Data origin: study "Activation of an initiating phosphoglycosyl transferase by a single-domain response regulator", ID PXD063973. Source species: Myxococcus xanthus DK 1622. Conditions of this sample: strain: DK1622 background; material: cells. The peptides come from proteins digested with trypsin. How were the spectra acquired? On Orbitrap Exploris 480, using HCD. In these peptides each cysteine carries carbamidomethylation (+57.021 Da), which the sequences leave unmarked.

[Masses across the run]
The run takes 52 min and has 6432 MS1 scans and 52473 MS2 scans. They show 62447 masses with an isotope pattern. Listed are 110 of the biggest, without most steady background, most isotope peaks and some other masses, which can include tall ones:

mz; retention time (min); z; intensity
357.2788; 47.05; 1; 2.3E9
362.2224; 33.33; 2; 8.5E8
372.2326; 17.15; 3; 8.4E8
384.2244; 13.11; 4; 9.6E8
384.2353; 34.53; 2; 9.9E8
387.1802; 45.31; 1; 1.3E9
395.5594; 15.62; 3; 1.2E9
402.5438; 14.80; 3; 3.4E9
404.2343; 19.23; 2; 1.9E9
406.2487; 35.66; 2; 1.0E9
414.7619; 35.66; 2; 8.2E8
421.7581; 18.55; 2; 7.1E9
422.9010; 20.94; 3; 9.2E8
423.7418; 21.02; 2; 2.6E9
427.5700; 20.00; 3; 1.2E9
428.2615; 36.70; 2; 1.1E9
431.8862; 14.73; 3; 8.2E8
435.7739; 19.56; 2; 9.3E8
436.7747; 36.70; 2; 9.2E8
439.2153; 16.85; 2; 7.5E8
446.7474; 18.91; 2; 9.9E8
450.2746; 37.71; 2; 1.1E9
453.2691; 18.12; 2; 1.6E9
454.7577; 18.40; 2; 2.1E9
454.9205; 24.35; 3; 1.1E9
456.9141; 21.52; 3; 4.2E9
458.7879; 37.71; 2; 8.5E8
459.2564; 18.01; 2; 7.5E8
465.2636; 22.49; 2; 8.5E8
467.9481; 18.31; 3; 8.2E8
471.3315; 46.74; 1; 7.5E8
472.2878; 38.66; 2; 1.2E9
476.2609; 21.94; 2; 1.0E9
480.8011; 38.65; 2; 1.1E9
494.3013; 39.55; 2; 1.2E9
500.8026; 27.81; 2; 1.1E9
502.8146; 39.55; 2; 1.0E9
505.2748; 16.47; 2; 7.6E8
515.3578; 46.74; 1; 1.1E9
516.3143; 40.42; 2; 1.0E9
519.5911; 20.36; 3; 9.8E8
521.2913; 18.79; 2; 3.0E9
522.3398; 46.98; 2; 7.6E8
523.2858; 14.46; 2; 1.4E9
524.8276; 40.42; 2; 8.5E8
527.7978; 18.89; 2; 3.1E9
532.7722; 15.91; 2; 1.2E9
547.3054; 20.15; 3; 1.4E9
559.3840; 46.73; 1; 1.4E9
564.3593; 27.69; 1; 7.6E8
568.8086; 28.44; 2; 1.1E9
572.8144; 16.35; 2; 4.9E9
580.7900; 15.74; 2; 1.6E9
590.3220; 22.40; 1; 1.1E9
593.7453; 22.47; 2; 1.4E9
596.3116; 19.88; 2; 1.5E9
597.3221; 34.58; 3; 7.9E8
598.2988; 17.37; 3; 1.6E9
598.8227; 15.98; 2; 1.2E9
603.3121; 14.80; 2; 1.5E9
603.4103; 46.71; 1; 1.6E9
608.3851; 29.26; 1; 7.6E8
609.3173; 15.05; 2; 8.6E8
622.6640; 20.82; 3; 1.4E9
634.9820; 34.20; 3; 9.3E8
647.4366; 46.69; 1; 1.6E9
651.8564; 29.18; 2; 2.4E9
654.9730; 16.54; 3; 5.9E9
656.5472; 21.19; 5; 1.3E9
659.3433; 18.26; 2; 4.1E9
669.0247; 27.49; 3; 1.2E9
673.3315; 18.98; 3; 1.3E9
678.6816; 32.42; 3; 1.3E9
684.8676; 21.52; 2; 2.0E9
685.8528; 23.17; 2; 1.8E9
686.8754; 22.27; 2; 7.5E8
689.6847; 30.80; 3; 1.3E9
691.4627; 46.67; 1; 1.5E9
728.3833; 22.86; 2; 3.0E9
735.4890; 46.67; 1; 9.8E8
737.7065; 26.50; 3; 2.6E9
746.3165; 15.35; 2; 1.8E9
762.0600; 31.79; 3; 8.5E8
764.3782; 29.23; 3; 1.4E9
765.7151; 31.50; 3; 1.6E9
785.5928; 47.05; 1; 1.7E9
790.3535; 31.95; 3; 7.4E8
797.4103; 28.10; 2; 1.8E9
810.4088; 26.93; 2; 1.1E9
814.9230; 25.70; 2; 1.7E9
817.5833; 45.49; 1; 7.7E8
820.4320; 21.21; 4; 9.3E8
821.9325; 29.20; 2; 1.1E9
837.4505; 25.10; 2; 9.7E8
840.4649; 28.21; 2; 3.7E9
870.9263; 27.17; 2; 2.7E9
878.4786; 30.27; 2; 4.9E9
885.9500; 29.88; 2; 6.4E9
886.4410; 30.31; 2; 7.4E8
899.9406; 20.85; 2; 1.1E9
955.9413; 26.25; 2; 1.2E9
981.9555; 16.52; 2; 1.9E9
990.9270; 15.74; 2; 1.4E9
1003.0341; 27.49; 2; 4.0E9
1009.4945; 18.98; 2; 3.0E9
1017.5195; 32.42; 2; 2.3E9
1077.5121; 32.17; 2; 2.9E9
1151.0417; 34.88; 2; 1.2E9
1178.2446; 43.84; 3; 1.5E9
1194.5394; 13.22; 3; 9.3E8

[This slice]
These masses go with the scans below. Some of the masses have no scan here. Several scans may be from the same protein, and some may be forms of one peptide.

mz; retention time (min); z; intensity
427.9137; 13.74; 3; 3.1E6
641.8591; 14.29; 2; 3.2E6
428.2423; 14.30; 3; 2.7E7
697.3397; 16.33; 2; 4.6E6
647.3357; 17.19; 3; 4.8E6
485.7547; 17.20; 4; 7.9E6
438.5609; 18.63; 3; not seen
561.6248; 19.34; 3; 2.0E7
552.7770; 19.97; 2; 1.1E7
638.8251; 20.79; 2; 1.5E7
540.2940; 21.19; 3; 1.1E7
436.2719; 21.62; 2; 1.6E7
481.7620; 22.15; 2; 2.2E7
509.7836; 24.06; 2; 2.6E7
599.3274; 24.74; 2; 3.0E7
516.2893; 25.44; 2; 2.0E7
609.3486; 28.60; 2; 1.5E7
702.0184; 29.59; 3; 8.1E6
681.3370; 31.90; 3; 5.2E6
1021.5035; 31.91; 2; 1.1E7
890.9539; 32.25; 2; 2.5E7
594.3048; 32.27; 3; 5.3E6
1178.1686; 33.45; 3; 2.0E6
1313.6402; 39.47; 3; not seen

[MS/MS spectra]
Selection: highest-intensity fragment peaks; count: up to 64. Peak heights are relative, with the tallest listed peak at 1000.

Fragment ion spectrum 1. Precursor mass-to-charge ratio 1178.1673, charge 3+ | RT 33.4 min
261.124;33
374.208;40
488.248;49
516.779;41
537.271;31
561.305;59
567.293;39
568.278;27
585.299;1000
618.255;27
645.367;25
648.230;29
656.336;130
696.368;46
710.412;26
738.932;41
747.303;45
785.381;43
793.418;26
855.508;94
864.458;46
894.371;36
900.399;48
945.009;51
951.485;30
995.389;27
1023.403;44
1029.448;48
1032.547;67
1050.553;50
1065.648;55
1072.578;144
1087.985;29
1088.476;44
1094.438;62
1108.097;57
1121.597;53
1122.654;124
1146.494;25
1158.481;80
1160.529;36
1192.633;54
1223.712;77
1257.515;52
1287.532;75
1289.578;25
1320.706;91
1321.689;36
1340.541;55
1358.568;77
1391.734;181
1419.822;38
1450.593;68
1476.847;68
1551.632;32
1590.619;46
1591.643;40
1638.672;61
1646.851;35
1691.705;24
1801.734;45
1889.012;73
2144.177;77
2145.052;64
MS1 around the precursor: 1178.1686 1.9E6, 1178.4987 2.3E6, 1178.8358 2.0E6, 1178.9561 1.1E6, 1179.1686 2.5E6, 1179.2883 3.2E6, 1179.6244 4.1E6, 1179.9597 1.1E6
Rank 1: VDTCAAEFEAYTPYLYSTYEEEDEAPPTDR
Match confidence: very high, 99%
From: Carbamoyl phosphate synthase large chain (carB, Q1D6Y8)
Fragment matches: 488.25 y4+, 585.30 y5+ +P, 656.34 y6+ +A, 785.38 y7+ +E, 900.40 y8+ +D, 1029.45 y9+ +E, 1158.48 y10+ +E, 1287.53 y11+ +E, 1450.59 y12+ +Y, 1551.63 y13+ +T, 1638.67 y14+ +S, 1801.73 y15+ +Y, 1087.99 y18++ +PYL, 618.26 b6+, 747.30 b7+ +E, 894.37 b8+ +F, 1023.40 b9+ +E, 1094.44 b10+ +A, 1257.52 b11+ +Y, 1358.57 b12+ +T, 567.29 y5-H2O+, 568.28 y5-NH3+, 1340.54 b12-H2O+, 261.12 int(PY), 374.21 int(PYL), 537.27 int(PYLY)
Another precursor seems to contribute: HQTIAELASVAAQAPASPDAEGPVTGPLPLTQIQR [z=3] - 645.37 y5+, 793.42 b7+, 855.51 y7+, 864.46 b8+, 951.49 b9+, 1050.55 b10+, 1065.65 y9+, 1121.60 b11+, 1192.63 b12+, 1223.71 y11+, 1391.73 b14+, 1419.82 y13+, 1476.85 y14+, 1646.85 b17+, 1889.01 y18+

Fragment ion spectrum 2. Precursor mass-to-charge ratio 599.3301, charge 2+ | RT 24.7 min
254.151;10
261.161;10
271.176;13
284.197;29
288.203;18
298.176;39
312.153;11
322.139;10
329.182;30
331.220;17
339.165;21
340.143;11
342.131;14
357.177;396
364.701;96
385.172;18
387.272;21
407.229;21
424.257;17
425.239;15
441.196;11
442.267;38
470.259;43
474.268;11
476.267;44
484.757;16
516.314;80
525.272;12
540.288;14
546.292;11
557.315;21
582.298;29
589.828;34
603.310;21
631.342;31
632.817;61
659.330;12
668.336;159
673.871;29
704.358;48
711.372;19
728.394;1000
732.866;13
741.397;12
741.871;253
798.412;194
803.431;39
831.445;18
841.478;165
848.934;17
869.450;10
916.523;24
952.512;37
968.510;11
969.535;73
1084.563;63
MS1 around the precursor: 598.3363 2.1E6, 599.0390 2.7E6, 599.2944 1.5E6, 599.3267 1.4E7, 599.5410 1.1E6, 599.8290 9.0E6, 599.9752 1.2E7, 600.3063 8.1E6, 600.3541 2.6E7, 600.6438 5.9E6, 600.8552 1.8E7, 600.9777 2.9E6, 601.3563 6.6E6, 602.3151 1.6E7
Rank 1: LDQLPDEVLR
Match confidence: very high, 99%
From: Carbamoyl phosphate synthase large chain (carB, Q1D6Y8)
Fragment matches: 288.20 y2+ +LR, 387.27 y3+ +V, 516.31 y4+ +E, 631.34 y5+ +D, 728.39 y6+ +P, 364.70 y6++, 841.48 y7+ +L, 969.54 y8+ +Q, 1084.56 y9+ +D, 357.18 b3+ +LDQ, 470.26 b4+ +L, 271.18 y2-NH3+, 711.37 y6-NH3+, 952.51 y8-NH3+, 476.27 y8-H2O++, 339.17 b3-H2O+, 329.18 a3+, 442.27 a4+, 342.13 int(PDE), 441.20 int(PDEV)

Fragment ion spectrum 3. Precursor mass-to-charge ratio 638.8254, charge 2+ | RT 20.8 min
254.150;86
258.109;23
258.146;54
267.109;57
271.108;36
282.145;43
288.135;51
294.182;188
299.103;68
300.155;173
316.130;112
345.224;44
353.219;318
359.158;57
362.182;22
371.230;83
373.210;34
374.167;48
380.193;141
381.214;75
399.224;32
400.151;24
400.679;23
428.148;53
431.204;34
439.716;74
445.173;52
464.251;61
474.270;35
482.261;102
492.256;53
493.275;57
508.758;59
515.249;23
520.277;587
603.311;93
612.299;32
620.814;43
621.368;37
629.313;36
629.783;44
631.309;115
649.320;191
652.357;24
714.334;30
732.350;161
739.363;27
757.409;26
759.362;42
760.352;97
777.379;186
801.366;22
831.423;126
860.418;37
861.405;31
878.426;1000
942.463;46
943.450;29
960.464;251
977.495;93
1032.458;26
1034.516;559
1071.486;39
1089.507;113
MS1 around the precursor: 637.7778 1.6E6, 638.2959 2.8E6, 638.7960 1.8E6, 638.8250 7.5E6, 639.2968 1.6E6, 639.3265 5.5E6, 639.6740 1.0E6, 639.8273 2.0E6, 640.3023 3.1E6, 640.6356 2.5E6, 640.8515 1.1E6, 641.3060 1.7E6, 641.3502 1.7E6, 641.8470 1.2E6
Rank 1: ELGVTQEPEFK
Match confidence: very high, 99%
From: Carbamoyl phosphate synthase large chain (carB, Q1D6Y8)
Fragment matches: 294.18 y2+ +FK, 520.28 y4+ +PE, 649.32 y5+ +E, 777.38 y6+ +Q, 878.43 y7+ +T, 439.72 y7++, 977.50 y8+ +V, 1034.52 y9+ +G, 300.16 b3+ +ELG, 399.22 b4+ +V, 631.31 y5-H2O+, 759.36 y6-H2O+, 760.35 y6-NH3+, 860.42 y7-H2O+, 861.41 y7-NH3+, 431.20 y7-NH3++, 960.46 y8-NH3+, 508.76 y9-H2O++, 282.15 b3-H2O+, 381.21 b4-H2O+, 482.26 b5-H2O+, 739.36 b7-H2O+, 371.23 a4+, 258.11 int(QE), 258.15 int(GVT), 359.16 int(TQE)

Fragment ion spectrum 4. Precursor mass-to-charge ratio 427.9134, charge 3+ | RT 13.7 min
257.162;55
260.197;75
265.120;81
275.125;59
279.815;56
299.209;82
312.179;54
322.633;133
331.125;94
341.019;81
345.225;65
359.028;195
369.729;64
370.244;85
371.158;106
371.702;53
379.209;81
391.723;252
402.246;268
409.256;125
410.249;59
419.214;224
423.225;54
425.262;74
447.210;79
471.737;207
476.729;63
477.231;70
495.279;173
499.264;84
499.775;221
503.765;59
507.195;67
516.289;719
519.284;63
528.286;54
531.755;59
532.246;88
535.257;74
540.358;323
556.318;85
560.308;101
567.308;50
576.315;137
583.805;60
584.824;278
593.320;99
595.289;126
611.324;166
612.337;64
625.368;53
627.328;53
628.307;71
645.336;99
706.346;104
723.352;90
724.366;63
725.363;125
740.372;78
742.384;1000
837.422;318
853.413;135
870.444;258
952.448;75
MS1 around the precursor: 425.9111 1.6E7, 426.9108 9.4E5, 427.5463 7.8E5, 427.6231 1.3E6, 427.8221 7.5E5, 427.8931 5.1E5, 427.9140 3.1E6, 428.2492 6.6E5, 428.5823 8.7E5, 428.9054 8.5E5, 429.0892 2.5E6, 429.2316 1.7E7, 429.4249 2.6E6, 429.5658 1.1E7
Rank 1: LGLKQPENGVAR
Match confidence: very high, 99%
From: Carbamoyl phosphate synthase large chain (carB, Q1D6Y8)
Fragment matches: 345.23 y3+ +VAR, 402.25 y4+ +G, 516.29 y5+ +N, 645.34 y6+ +E, 742.38 y7+ +P, 371.70 y7++, 870.44 y8+ +Q, 499.78 y9++ +K, 556.32 y10++ +L, 584.82 y11++ +G, 540.36 b5+, 499.26 y5-NH3+, 627.33 y6-H2O+, 628.31 y6-NH3+, 724.37 y7-H2O+, 725.36 y7-NH3+, 853.41 y8-NH3+, 576.32 y11-NH3++, 257.16 int(KQ), 299.21 int(GLK), 370.24 int(LKQ)

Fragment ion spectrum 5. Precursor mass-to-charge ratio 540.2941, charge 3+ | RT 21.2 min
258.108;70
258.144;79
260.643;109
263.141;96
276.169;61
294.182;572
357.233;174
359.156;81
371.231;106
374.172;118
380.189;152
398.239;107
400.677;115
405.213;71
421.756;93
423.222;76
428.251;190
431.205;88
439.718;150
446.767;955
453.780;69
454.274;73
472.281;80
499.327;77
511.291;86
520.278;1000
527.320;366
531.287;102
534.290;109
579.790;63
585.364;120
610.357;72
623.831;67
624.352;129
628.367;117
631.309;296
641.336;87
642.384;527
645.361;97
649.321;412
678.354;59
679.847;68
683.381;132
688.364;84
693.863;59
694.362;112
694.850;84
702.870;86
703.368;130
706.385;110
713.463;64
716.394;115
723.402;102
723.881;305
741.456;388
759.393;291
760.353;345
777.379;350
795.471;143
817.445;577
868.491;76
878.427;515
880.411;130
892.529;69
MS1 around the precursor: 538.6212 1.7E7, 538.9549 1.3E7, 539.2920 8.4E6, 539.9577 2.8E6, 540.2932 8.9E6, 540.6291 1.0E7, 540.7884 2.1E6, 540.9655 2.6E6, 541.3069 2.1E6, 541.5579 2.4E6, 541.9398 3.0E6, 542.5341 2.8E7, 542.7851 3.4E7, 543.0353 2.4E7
Relative to scan 3, this peptide measures about 342.22 Da heavier. Shared peaks include that scan's y2+, y4+, y5+, y6+, y7+ and y7++. Moved by the same mass: that scan's b3+ to 642.38 (b6+ here), b4+ to 741.46 (b7+ here).
Rank 1: TLKELGVTQEPEFK
Match confidence: very high, 99%
From: Carbamoyl phosphate synthase large chain (carB, Q1D6Y8)
Fragment matches: 294.18 y2+ +FK, 423.22 y3+ +E, 520.28 y4+ +P, 260.64 y4++, 649.32 y5+ +E, 777.38 y6+ +Q, 878.43 y7+ +T, 439.72 y7++, 702.87 y12++, 472.28 b4+, 585.36 b5+ +L, 642.38 b6+ +G, 741.46 b7+ +V, 371.23 b7++, 421.76 b8++ +T, 276.17 y2-H2O+, 405.21 y3-H2O+, 631.31 y5-H2O+, 760.35 y6-NH3+, 380.19 y6-H2O++, 431.21 y7-NH3++, 693.86 y12-H2O++, 694.36 y12-NH3++, 713.46 a7+, 534.29 precursor-H2O+++, 258.11 int(QE), 258.14 int(KE), 359.16 int(TQE), 374.17 int(PEF), 428.25 int(KELG), 703.37 y12++ M+1

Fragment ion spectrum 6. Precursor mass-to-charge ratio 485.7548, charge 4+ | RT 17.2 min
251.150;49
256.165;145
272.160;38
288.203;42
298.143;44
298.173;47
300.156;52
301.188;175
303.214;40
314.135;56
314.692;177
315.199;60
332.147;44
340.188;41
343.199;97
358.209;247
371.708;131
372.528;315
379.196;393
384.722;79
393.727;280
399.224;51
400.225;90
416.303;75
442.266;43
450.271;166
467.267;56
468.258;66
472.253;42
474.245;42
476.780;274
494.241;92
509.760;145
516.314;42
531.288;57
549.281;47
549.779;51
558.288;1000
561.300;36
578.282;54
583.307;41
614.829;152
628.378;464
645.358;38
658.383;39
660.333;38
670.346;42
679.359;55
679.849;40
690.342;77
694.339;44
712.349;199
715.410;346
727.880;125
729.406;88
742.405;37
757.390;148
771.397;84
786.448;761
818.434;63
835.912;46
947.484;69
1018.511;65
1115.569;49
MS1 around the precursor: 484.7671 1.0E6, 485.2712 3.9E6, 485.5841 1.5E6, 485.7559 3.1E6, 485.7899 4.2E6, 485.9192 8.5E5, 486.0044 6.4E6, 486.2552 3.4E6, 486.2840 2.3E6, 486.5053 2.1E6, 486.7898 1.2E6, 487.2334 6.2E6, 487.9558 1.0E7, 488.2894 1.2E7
Rank 1: VGLESPELPAEKEEREK
Match confidence: very high, 99%
From: Carbamoyl phosphate synthase large chain (carB, Q1D6Y8)
Fragment matches: 561.30 y4+, 690.34 y5+ +E, 818.43 y6+ +K, 947.48 y7+ +E, 474.25 y7++, 1018.51 y8+ +A, 509.76 y8++, 1115.57 y9+ +P, 558.29 y9++, 372.53 y9+++, 614.83 y10++ +L, 679.36 y11++ +E, 727.88 y12++ +P, 771.40 y13++ +S, 835.91 y14++ +E, 399.22 b4+, 583.31 b6+ +SP, 712.35 b7+ +E, 549.28 y9-H2O++, 549.78 y9-NH3++, 670.35 y11-H2O++, 694.34 b7-H2O+, 300.16 int(GLE), 314.14 int(ESP), 340.19 int(PEL)

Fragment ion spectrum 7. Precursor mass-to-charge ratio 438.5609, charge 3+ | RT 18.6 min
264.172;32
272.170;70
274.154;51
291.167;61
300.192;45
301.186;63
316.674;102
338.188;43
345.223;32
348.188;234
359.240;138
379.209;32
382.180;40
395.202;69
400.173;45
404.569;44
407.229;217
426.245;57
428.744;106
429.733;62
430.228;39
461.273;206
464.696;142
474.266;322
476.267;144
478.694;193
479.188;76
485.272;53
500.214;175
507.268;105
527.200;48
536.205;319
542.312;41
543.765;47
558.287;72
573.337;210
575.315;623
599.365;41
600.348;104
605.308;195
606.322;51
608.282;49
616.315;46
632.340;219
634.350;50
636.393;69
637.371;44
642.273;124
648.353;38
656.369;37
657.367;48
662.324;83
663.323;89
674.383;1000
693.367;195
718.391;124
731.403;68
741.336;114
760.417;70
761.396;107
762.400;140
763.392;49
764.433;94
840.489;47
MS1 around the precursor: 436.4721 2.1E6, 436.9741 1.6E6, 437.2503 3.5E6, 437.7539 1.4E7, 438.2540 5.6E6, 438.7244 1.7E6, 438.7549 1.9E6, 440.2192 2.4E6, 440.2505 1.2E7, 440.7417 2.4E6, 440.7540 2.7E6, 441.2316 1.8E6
Rank 1: DDDKPAVVDLAR
Match confidence: high, 90%
From: Carbamoyl phosphate synthase large chain (carB, Q1D6Y8)
Fragment matches: 359.24 y3+ +LAR, 474.27 y4+ +D, 573.34 y5+ +V, 840.49 y8+ +PAV, 542.31 y10++ +DK, 642.27 b6+, 741.34 b7+ +V

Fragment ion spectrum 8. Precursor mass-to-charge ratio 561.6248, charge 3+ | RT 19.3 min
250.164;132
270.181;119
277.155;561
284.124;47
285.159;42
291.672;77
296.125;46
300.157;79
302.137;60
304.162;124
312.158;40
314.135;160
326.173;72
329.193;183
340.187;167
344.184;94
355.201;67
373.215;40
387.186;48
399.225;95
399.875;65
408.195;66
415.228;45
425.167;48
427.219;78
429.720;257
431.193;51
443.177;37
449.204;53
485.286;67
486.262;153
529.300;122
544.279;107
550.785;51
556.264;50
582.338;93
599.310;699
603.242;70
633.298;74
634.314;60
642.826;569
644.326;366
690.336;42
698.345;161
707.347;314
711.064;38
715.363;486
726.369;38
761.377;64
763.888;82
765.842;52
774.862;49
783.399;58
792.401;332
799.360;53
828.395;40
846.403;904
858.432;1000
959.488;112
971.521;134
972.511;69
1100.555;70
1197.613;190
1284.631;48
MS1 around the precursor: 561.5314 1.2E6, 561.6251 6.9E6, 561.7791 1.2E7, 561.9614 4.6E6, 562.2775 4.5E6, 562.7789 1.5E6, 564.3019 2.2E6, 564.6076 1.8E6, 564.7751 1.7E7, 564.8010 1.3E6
Against scan 6, this peptide measures about 257.14 Da lighter. Recurring here: that scan's b4+. Shifted by that mass, divided by the ion's charge: scan 6's y4+ to 304.16 (y2+ here), y7+ to 690.34 (y5+ here), y8+ to 761.38 (y6+ here), y9+ to 858.43 (y7+ here), y9++ to 429.72 (y7++ here).
Rank 1: VGLESPELPAEKEER
Match confidence: very high, 99%
From: Carbamoyl phosphate synthase large chain (carB, Q1D6Y8)
Fragment matches: 304.16 y2+ +ER, 690.34 y5+ +EKE, 761.38 y6+ +A, 858.43 y7+ +P, 429.72 y7++, 971.52 y8+ +L, 1100.56 y9+ +E, 550.79 y9++, 1197.61 y10+ +P, 599.31 y10++, 642.83 y11++ +S, 707.35 y12++ +E, 763.89 y13++ +L, 792.40 y14++ +G, 270.18 b3+ +VGL, 399.23 b4+ +E, 486.26 b5+ +S, 544.28 y4-NH3+, 634.31 y11-NH3++, 698.35 y12-H2O++, 783.40 y14-H2O++, 296.13 int(ESP-H2O), 300.16 int(GLE), 314.14 int(ESP), 340.19 int(PEL), 387.19 int(EKE), 427.22 int(LESP), 443.18 int(ESPE)

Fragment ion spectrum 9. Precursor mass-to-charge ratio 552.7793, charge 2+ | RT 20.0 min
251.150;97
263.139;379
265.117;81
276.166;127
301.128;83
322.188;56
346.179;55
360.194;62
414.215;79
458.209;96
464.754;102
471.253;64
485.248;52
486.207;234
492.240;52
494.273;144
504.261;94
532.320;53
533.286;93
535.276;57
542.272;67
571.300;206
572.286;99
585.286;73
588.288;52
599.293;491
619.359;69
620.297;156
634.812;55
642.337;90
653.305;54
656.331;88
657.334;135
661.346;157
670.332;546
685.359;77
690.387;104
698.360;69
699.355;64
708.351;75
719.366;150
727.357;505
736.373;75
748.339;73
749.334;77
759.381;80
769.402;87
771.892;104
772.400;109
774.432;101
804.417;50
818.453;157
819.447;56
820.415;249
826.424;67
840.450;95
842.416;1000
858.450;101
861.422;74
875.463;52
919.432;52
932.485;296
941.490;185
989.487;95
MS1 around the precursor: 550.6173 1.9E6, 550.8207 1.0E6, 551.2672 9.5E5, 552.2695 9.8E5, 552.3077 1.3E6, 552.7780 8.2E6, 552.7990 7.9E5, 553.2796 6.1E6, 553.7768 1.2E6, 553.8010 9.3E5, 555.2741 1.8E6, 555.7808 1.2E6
Rank 1: M[+15.9949]VVIEMNPR
Match confidence: high, 90%
From: Carbamoyl phosphate synthase large chain (carB, Q1D6Y8)
Fragment matches: 759.38 y6+, 858.45 y7+ +V, 346.18 b3+ +M[+15.9949]VV, 840.45 y7-H2O+

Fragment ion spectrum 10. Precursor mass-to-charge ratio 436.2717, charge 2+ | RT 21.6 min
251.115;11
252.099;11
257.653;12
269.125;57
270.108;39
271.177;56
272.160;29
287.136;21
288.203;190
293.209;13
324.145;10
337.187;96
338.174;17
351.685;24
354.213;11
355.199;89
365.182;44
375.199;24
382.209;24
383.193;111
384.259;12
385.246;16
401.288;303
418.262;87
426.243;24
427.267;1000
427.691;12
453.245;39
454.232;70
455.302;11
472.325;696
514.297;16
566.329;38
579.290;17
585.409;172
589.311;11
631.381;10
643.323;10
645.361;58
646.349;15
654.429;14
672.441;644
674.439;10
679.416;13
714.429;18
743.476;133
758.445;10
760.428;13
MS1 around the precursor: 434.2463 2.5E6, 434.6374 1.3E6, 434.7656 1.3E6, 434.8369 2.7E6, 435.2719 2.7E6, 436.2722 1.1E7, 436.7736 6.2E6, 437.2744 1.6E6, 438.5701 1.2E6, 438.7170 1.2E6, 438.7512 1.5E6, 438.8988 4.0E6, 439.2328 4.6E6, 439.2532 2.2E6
Rank 1: QASLAIIR
Match confidence: very high, 99%
From: Carbamoyl phosphate synthase large chain (carB, Q1D6Y8)
Fragment matches: 288.20 y2+ +IR, 401.29 y3+ +I, 472.33 y4+ +A, 585.41 y5+ +L, 293.21 y5++, 672.44 y6+ +S, 743.48 y7+ +A, 287.14 b3+ +QAS, 271.18 y2-NH3+, 384.26 y3-NH3+, 455.30 y4-NH3+, 654.43 y6-H2O+, 269.13 b3-H2O+, 270.11 b3-NH3+, 382.21 b4-H2O+, 383.19 b4-NH3+, 453.25 b5-H2O+, 454.23 b5-NH3+, 566.33 b6-H2O+, 679.42 b7-H2O+, 427.27 precursor-H2O++, 272.16 int(ASL), 385.25 int(SLAI)

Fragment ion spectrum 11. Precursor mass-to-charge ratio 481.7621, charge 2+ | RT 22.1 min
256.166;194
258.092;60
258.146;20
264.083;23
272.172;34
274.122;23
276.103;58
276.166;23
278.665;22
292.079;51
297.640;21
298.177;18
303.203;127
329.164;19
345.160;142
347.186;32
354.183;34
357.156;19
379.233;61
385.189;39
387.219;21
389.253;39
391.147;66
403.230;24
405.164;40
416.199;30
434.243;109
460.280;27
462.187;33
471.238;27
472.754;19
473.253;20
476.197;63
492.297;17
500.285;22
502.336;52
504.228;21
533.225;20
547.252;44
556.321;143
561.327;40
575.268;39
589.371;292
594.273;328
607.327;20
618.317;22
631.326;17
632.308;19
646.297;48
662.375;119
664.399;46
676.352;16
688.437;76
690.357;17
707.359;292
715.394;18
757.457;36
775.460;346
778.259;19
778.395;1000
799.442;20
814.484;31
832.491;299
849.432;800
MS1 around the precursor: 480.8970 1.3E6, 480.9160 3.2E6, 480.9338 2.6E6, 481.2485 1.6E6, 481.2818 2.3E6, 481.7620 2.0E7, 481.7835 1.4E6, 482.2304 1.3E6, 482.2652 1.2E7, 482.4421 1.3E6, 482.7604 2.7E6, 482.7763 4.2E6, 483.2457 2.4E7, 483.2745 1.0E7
Rank 1: IAALCMVGK
Match confidence: very high, 99%
From: Carbamoyl phosphate synthase large chain (carB, Q1D6Y8)
Fragment matches: 303.20 y3+ +VGK, 434.24 y4+ +M, 594.27 y5+ +C, 297.64 y5++, 707.36 y6+ +L, 354.18 y6++, 778.40 y7+ +A, 849.43 y8+ +A, 256.17 b3+ +IAA, 472.75 precursor-H2O++, 473.25 precursor-NH3++, 264.08 int(CM-CO), 274.12 int(LC), 292.08 int(CM), 345.16 int(ALC), 391.15 int(CMV), 405.16 int(LCM), 416.20 int(AALC), 476.20 int(ALCM), 504.23 int(LCMV)

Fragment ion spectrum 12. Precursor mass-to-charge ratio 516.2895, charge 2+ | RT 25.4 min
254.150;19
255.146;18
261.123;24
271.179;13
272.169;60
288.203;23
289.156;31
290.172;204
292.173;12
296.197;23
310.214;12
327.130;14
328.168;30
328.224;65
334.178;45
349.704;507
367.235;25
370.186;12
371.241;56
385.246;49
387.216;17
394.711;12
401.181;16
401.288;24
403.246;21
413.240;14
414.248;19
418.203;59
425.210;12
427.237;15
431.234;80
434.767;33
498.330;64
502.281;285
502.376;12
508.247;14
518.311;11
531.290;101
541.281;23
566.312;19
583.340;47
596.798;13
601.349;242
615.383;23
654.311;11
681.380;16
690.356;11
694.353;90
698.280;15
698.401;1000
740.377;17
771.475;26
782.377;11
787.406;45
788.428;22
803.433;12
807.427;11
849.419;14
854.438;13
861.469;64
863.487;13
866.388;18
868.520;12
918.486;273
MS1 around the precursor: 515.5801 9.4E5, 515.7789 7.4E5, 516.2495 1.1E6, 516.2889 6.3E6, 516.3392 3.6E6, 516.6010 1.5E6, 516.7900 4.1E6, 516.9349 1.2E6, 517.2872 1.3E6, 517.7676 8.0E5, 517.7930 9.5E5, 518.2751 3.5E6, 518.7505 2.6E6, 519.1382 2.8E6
Rank 1: IGYPVMVRP
Match confidence: very high, 99%
From: Carbamoyl phosphate synthase large chain (carB, Q1D6Y8)
Fragment matches: 272.17 y2+ +RP, 371.24 y3+ +V, 502.28 y4+ +M, 601.35 y5+ +V, 698.40 y6+ +P, 349.70 y6++, 861.47 y7+ +Y, 918.49 y8+ +G, 334.18 b3+ +IGY, 255.15 y2-NH3+, 681.38 y6-NH3+, 261.12 int(YP), 328.17 int(PVM), 387.22 int(MVR), 427.24 int(PVMV), 583.34 int(PVMVR)

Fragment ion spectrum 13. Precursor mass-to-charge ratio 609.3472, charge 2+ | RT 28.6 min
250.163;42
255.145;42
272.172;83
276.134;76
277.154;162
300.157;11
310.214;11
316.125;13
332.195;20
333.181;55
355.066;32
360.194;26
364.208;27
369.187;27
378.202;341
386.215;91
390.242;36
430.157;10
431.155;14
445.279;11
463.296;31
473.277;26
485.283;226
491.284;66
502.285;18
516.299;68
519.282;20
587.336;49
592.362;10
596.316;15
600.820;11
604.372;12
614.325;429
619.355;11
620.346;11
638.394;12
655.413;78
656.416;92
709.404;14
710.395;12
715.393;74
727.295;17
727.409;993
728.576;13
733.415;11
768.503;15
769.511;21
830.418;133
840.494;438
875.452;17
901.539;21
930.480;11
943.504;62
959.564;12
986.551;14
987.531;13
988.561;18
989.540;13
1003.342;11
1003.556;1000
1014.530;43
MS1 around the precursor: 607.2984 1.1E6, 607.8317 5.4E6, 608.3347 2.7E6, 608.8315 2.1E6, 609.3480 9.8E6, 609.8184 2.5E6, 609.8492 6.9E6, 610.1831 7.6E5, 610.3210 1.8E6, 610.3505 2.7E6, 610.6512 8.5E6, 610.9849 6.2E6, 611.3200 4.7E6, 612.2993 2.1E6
Rank 1: TIYILEVNPR
Match confidence: very high, 99%
From: Carbamoyl phosphate synthase large chain (carB, Q1D6Y8)
Fragment matches: 272.17 y2+ +PR, 386.22 y3+ +N, 485.28 y4+ +V, 614.33 y5+ +E, 727.41 y6+ +L, 364.21 y6++, 840.49 y7+ +I, 1003.56 y8+ +Y, 502.29 y8++, 378.20 b3+ +TIY, 491.28 b4+ +I, 604.37 b5+ +L, 733.42 b6+ +E, 255.15 y2-NH3+, 369.19 y3-NH3+, 596.32 y5-H2O+, 709.40 y6-H2O+, 360.19 b3-H2O+, 473.28 b4-H2O+, 277.15 int(IY), 390.24 int(IYI), 519.28 int(YILE)

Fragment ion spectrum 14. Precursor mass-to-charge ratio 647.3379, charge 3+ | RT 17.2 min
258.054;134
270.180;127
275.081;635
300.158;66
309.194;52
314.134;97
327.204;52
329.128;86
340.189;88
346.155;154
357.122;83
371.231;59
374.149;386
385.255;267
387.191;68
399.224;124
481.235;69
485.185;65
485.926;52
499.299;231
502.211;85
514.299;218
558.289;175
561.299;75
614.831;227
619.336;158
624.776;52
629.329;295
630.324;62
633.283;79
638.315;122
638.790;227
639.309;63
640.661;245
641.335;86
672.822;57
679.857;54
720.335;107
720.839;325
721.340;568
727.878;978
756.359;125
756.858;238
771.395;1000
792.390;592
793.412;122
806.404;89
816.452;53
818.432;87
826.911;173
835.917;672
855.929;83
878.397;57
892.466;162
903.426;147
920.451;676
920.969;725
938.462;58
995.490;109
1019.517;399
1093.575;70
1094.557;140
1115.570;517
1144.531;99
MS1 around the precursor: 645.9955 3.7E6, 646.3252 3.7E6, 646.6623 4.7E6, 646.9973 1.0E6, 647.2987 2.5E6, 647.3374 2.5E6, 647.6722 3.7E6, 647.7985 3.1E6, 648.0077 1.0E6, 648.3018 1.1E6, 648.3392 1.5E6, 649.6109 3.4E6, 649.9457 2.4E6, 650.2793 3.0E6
Same neutral mass as scan 6, at another charge and at about the same time. Recurring here: scan 6's y4+, y6+, y9+, y9++, y10++, y12++, y13++ and y14++.
Rank 1: VGLESPELPAEKEEREK
Match confidence: very high, 99%
From: Carbamoyl phosphate synthase large chain (carB, Q1D6Y8)
Fragment matches: 561.30 y4+, 818.43 y6+ +KE, 1115.57 y9+ +PAE, 558.29 y9++, 614.83 y10++ +L, 727.88 y12++ +PE, 771.40 y13++ +S, 835.92 y14++ +E, 892.47 y15++ +L, 920.97 y16++ +G, 270.18 b3+ +VGL, 399.22 b4+ +E, 826.91 y14-H2O++, 371.23 a4+, 641.34 precursor-H2O+++, 300.16 int(GLE), 314.13 int(ESP), 340.19 int(PEL)
Another precursor seems to contribute: CNVQYDEPLR [z=2] - 275.08 b2+, 374.15 b3+, 385.26 y3+, 502.21 b4+, 514.30 y4+, 629.33 y5+, 792.39 y6+, 920.45 y7+, 1019.52 y8+

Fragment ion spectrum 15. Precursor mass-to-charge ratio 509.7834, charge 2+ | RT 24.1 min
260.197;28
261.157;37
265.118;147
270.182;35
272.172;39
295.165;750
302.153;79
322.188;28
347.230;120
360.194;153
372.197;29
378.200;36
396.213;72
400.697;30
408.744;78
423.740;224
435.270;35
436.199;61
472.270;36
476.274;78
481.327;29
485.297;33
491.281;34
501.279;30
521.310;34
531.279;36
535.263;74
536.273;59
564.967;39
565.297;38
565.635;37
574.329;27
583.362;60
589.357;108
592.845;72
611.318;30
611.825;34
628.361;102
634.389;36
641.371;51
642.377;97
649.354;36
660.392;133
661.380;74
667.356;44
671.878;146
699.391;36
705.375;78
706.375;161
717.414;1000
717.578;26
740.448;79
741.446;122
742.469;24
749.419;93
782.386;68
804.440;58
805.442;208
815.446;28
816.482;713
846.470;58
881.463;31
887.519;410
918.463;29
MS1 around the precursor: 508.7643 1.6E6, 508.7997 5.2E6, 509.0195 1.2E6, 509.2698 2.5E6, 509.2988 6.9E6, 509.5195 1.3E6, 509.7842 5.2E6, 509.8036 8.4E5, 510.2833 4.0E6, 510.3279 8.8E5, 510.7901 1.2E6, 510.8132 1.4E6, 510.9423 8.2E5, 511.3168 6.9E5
Rank 1: MAVGALESLK
Match confidence: very high, 99%
From: Carbamoyl phosphate synthase large chain (carB, Q1D6Y8)
Fragment matches: 260.20 y2+ +LK, 347.23 y3+ +S, 476.27 y4+ +E, 589.36 y5+ +L, 660.39 y6+ +A, 717.41 y7+ +G, 816.48 y8+ +V, 408.74 y8++, 887.52 y9+ +A, 302.15 b3+ +MAV, 642.38 y6-H2O+, 322.19 y6-NH3++
Another precursor seems to contribute: LVVGLVGM[+15.9949]GR [z=2] - 436.20 y4+, 535.26 y5+, 705.38 y7+, 804.44 y8+

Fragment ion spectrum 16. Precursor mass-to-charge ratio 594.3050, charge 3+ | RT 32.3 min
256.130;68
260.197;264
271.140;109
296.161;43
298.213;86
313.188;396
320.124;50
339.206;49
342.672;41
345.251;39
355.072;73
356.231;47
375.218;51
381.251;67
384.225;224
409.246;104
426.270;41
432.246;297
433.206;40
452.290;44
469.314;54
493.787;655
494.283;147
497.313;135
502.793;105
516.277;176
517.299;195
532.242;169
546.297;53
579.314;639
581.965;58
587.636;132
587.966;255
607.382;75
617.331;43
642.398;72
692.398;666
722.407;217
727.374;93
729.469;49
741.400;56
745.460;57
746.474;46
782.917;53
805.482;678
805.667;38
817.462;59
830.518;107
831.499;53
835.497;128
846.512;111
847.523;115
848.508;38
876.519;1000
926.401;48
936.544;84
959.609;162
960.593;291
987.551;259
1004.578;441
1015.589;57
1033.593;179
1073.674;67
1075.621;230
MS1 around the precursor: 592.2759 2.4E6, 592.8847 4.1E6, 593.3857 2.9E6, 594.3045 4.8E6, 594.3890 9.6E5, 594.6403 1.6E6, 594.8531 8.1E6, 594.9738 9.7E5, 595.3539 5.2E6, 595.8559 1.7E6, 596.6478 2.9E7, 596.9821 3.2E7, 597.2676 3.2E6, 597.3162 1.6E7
Rank 1: DTPASFEPTLDYVVVK
Match confidence: high, 90%
From: Carbamoyl phosphate synthase large chain (carB, Q1D6Y8)
Fragment matches: 345.25 y3+ +VVK, 607.38 y5+ +YV, 722.41 y6+ +D, 835.50 y7+ +L, 936.54 y8+ +T, 1033.59 y9+ +P, 517.30 y9++, 782.92 y14++, 409.25 y7-H2O++, 1015.59 y9-H2O+

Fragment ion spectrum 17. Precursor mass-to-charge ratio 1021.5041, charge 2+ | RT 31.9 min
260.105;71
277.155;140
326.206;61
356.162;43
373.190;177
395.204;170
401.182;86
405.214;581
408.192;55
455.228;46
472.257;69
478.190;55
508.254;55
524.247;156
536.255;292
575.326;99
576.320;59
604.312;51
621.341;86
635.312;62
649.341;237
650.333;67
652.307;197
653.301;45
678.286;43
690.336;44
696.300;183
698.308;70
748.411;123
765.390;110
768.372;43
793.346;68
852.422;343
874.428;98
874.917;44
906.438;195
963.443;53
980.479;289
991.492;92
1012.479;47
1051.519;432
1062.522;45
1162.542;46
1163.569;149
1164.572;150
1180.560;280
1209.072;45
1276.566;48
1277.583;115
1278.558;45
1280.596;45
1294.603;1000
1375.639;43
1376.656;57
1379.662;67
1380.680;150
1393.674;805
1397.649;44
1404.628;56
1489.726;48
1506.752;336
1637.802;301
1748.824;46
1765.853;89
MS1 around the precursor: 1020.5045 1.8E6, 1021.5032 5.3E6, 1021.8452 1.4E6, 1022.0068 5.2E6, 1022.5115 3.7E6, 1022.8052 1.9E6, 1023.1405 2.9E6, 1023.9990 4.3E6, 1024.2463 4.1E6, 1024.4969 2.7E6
Rank 1: YIQMLVNEAQSLQEYGR
Match confidence: very high, 99%
From: Carbamoyl phosphate synthase large chain (carB, Q1D6Y8)
Fragment matches: 395.20 y3+ +YGR, 524.25 y4+ +E, 652.31 y5+ +Q, 765.39 y6+ +L, 852.42 y7+ +S, 980.48 y8+ +Q, 1051.52 y9+ +A, 1180.56 y10+ +E, 1294.60 y11+ +N, 1393.67 y12+ +V, 1506.75 y13+ +L, 1637.80 y14+ +M, 1765.85 y15+ +Q, 277.16 b2+ +YI, 405.21 b3+ +Q, 536.26 b4+ +M, 649.34 b5+ +L, 748.41 b6+ +V, 991.49 b8+ +NE, 1062.52 b9+ +A, 1162.54 y10-H2O+, 1277.58 y11-NH3+, 1376.66 y12-NH3+, 1489.73 y13-NH3+, 1748.82 y15-NH3+, 874.43 y15-H2O++, 874.92 y15-NH3++, 621.34 a5+, 260.11 int(QM), 373.19 int(IQM), 472.26 int(QMLV), 478.19 int(QEYG)

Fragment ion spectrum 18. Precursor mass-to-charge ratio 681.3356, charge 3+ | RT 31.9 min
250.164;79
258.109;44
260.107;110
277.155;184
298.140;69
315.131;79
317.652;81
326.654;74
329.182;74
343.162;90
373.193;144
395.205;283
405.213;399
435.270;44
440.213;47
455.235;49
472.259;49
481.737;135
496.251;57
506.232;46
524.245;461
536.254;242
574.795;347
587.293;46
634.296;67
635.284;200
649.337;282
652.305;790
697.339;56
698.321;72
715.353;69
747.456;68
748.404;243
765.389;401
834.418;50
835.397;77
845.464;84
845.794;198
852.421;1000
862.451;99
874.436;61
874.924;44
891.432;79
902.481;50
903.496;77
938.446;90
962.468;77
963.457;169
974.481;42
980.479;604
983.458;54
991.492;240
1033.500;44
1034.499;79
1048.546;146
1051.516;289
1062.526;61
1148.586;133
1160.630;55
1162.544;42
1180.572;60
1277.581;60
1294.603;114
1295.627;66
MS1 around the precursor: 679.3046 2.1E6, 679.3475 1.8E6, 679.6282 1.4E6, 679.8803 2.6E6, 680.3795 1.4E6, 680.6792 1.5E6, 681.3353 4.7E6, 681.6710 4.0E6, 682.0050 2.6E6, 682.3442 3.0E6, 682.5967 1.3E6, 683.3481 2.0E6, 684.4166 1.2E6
Same neutral mass as scan 17, in a different charge state and at about the same time. Shared peaks include that scan's y3+, y4+, y5+, y6+, y7+, y8+, y9+ and y11+.
Rank 1: YIQMLVNEAQSLQEYGR
Match confidence: very high, 99%
From: Carbamoyl phosphate synthase large chain (carB, Q1D6Y8)
Fragment matches: 395.21 y3+ +YGR, 524.25 y4+ +E, 652.31 y5+ +Q, 326.65 y5++, 765.39 y6+ +L, 852.42 y7+ +S, 980.48 y8+ +Q, 1051.52 y9+ +A, 1294.60 y11+ +NE, 697.34 y12++ +V, 277.16 b2+ +YI, 405.21 b3+ +Q, 536.25 b4+ +M, 649.34 b5+ +L, 748.40 b6+ +V, 862.45 b7+ +N, 991.49 b8+ +E, 1062.53 b9+ +A, 506.23 y4-H2O+, 634.30 y5-H2O+, 635.28 y5-NH3+, 317.65 y5-H2O++, 834.42 y7-H2O+, 835.40 y7-NH3+, 962.47 y8-H2O+, 963.46 y8-NH3+, 481.74 y8-H2O++, 1033.50 y9-H2O+, 1034.50 y9-NH3+, 1162.54 y10-H2O+, 1277.58 y11-NH3+, 874.92 y15-NH3++, 258.11 int(QE), 260.11 int(QM), 315.13 int(NEA), 329.18 int(QSL), 343.16 int(VNE), 373.19 int(IQM), 472.26 int(QMLV)

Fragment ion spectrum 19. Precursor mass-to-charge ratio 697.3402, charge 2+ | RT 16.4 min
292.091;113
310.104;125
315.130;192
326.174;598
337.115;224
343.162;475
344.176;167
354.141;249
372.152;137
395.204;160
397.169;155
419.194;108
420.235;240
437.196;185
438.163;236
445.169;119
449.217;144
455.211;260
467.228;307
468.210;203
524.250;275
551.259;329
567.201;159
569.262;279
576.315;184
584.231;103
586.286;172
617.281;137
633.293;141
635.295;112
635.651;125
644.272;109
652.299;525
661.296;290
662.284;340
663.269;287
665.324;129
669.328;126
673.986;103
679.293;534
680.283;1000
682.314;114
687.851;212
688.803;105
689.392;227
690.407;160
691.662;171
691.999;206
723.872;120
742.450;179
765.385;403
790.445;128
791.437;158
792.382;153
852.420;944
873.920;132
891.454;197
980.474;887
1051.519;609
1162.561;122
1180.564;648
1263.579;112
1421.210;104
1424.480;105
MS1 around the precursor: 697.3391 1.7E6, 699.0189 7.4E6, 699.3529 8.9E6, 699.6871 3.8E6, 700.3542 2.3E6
Relative to scan 18, the neutral mass is about 648.32 Da lighter. The peaks in common include that scan's y3+, y4+, y5+, y6+, y7+, y8+ and y9+.
Rank 1: VNEAQSLQEYGR
Match confidence: very high, 99%
From: Carbamoyl phosphate synthase large chain (carB, Q1D6Y8)
Fragment matches: 395.20 y3+ +YGR, 524.25 y4+ +E, 652.30 y5+ +Q, 765.39 y6+ +L, 852.42 y7+ +S, 980.47 y8+ +Q, 1051.52 y9+ +A, 1180.56 y10+ +E, 343.16 b3+ +VNE, 1162.56 y10-H2O+, 397.17 b4-NH3+, 315.13 int(NEA)

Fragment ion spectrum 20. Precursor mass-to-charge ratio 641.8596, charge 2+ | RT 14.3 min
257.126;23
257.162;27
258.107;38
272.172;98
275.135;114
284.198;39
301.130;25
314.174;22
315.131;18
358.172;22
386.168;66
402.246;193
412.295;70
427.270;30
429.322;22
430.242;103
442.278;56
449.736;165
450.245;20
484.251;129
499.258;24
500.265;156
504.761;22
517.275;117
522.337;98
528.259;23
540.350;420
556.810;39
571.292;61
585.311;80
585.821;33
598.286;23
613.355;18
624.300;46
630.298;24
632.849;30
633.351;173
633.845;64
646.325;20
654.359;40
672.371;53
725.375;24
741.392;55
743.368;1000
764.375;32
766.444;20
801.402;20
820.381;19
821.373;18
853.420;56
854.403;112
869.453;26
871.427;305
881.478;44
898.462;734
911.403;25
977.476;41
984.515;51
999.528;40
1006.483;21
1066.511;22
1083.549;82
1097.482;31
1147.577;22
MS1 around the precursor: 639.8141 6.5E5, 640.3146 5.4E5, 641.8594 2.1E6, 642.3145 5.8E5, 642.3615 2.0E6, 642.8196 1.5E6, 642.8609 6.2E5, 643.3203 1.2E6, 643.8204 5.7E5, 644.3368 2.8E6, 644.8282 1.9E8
Compared with scan 4, this peptide measures about 0.99 Da heavier. Shared peaks include scan 4's b5+ and y4+. Moved by the same mass, divided by the ion's charge: scan 4's y5+ to 517.28, y6+ to 646.33, y7+ to 743.37, y8+ to 871.43, y9++ to 500.27.
Rank 1: LGLKQPEN[+0.9840]GVAR
Match confidence: very high, 99%
From: Carbamoyl phosphate synthase large chain (carB, Q1D6Y8)
Fragment matches: 402.25 y4+, 517.28 y5+ +N[+0.9840], 646.33 y6+ +E, 743.37 y7+ +P, 871.43 y8+ +Q, 999.53 y9+ +K, 500.27 y9++, 556.81 y10++ +L, 585.31 y11++ +G, 284.20 b3+ +LGL, 412.30 b4+ +K, 540.35 b5+ +Q, 766.44 b7+ +PE, 881.48 b8+ +N[+0.9840], 853.42 y8-H2O+, 854.40 y8-NH3+, 522.34 b5-H2O+, 632.85 precursor-H2O++, 633.35 precursor-NH3++, 257.16 int(KQ), 427.27 int(GLKQ)

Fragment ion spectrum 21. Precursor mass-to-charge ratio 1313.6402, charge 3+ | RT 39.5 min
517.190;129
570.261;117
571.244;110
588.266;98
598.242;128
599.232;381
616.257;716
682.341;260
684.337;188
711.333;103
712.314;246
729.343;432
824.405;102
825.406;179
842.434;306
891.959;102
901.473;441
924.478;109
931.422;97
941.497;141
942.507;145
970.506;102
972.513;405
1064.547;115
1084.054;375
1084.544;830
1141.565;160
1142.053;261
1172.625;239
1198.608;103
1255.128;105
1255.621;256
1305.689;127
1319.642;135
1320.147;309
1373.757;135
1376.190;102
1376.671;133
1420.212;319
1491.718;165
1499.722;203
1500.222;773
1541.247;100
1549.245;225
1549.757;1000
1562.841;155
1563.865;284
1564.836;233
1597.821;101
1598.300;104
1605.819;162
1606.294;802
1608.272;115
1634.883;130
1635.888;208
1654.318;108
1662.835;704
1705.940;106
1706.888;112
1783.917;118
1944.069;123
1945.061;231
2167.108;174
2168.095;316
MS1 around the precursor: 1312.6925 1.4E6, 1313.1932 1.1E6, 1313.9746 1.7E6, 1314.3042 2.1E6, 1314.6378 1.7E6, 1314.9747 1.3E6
Rank 1: DTADNVIIVCSIENLDPMGVHTGDSITVAPAQTLTDR
Match confidence: high, 90%
From: Carbamoyl phosphate synthase large chain (carB, Q1D6Y8)
Fragment matches: 901.47 y8+, 972.51 y9+ +A, 1172.63 y11+ +TV, 891.96 y17++, 2167.11 y21+, 1084.05 y21++, 1141.57 y22++ +D, 1255.13 y24++ +NL, 1319.64 y25++ +E, 1376.19 y26++ +I, 1499.72 y28++ +CS, 1549.25 y29++ +V, 1605.82 y30++ +I, 517.19 b5+, 616.26 b6+ +V, 729.34 b7+ +I, 842.43 b8+ +I, 941.50 b9+ +V, 598.24 b6-H2O+, 599.23 b6-NH3+, 711.33 b7-H2O+, 712.31 b7-NH3+, 824.41 b8-H2O+, 825.41 b8-NH3+, 924.48 b9-NH3+, 588.27 a6+, 942.51 b9+ M+1, 1255.62 y24++ M+1, 1320.15 y25++ M+1, 2168.10 y21+ M+1

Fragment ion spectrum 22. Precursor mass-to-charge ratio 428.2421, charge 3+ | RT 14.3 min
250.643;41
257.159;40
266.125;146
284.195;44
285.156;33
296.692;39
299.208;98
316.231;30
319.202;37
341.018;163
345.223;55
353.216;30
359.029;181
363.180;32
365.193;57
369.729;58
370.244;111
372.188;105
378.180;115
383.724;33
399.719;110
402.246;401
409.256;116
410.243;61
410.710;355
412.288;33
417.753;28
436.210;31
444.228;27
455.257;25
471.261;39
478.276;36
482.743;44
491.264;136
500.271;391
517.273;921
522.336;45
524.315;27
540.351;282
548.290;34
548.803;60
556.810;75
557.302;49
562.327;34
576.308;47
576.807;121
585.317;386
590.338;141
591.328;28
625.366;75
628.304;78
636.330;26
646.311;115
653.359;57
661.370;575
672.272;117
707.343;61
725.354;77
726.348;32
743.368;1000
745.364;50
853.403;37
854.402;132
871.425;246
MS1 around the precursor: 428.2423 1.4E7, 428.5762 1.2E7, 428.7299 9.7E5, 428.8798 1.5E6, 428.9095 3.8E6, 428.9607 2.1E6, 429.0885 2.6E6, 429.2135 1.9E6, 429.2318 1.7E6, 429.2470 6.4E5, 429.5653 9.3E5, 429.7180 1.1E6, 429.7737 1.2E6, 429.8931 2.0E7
The same neutral mass as scan 20, at another charge and at about the same time. The peaks in common include that scan's y4+, y5+, y6+, y7+, y8+, y9++, y10++ and y11++.
Rank 1: LGLKQPEN[+0.9840]GVAR
Match confidence: very high, 99%
From: Carbamoyl phosphate synthase large chain (carB, Q1D6Y8)
Fragment matches: 345.22 y3+ +VAR, 402.25 y4+ +G, 517.27 y5+ +N[+0.9840], 646.31 y6+ +E, 743.37 y7+ +P, 372.19 y7++, 871.43 y8+ +Q, 436.21 y8++, 500.27 y9++ +K, 556.81 y10++ +L, 585.32 y11++ +G, 284.20 b3+ +LGL, 412.29 b4+ +K, 540.35 b5+ +Q, 319.20 b6++ +P, 383.72 b7++ +E, 628.30 y6-H2O+, 725.35 y7-H2O+, 726.35 y7-NH3+, 363.18 y7-H2O++, 853.40 y8-H2O+, 854.40 y8-NH3+, 491.26 y9-H2O++, 548.29 y10-NH3++, 576.31 y11-H2O++, 576.81 y11-NH3++, 522.34 b5-H2O+, 257.16 int(KQ), 299.21 int(GLK), 370.24 int(LKQ)

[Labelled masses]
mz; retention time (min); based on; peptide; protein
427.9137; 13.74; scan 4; LGLKQPENGVAR; carB
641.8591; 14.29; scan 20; LGLKQPEN[+0.9840]GVAR; carB
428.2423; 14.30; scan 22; LGLKQPEN[+0.9840]GVAR; carB
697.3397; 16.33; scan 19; VNEAQSLQEYGR; carB
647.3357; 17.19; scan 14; VGLESPELPAEKEEREK; carB
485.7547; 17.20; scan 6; VGLESPELPAEKEEREK; carB
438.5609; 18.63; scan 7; DDDKPAVVDLAR; carB
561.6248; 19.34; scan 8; VGLESPELPAEKEER; carB
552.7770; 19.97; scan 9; M[+15.9949]VVIEMNPR; carB
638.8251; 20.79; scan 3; ELGVTQEPEFK; carB
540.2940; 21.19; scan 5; TLKELGVTQEPEFK; carB
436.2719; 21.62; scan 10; QASLAIIR; carB
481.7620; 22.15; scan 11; IAALCMVGK; carB
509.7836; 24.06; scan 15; MAVGALESLK; carB
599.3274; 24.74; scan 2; LDQLPDEVLR; carB
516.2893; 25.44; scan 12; IGYPVMVRP; carB
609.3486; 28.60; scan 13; TIYILEVNPR; carB
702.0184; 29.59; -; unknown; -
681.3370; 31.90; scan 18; YIQMLVNEAQSLQEYGR; carB
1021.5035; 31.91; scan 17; YIQMLVNEAQSLQEYGR; carB
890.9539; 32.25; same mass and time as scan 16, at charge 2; DTPASFEPTLDYVVVK; carB
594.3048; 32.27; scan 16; DTPASFEPTLDYVVVK; carB
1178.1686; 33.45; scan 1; VDTCAAEFEAYTPYLYSTYEEEDEAPPTDR; carB
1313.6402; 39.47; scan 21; DTADNVIIVCSIENLDPMGVHTGDSITVAPAQTLTDR; carB

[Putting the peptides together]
- Scans 1, 2, 3, 4, 5, 6, 7, 8, 9, 10, 11, 12, 13, 14, 15, 16, 17, 18, 19, 20, 21 and 22: 18 peptides of Carbamoyl phosphate synthase large chain (carB, Q1D6Y8). These scans cover residues 223-259, 266-273, 295-303, 342-357, 406-422, 465-491, 530-559, 685-696, 708-716, 837-846, 865-887, 952-963 and 1050-1059 of its 1083 residues.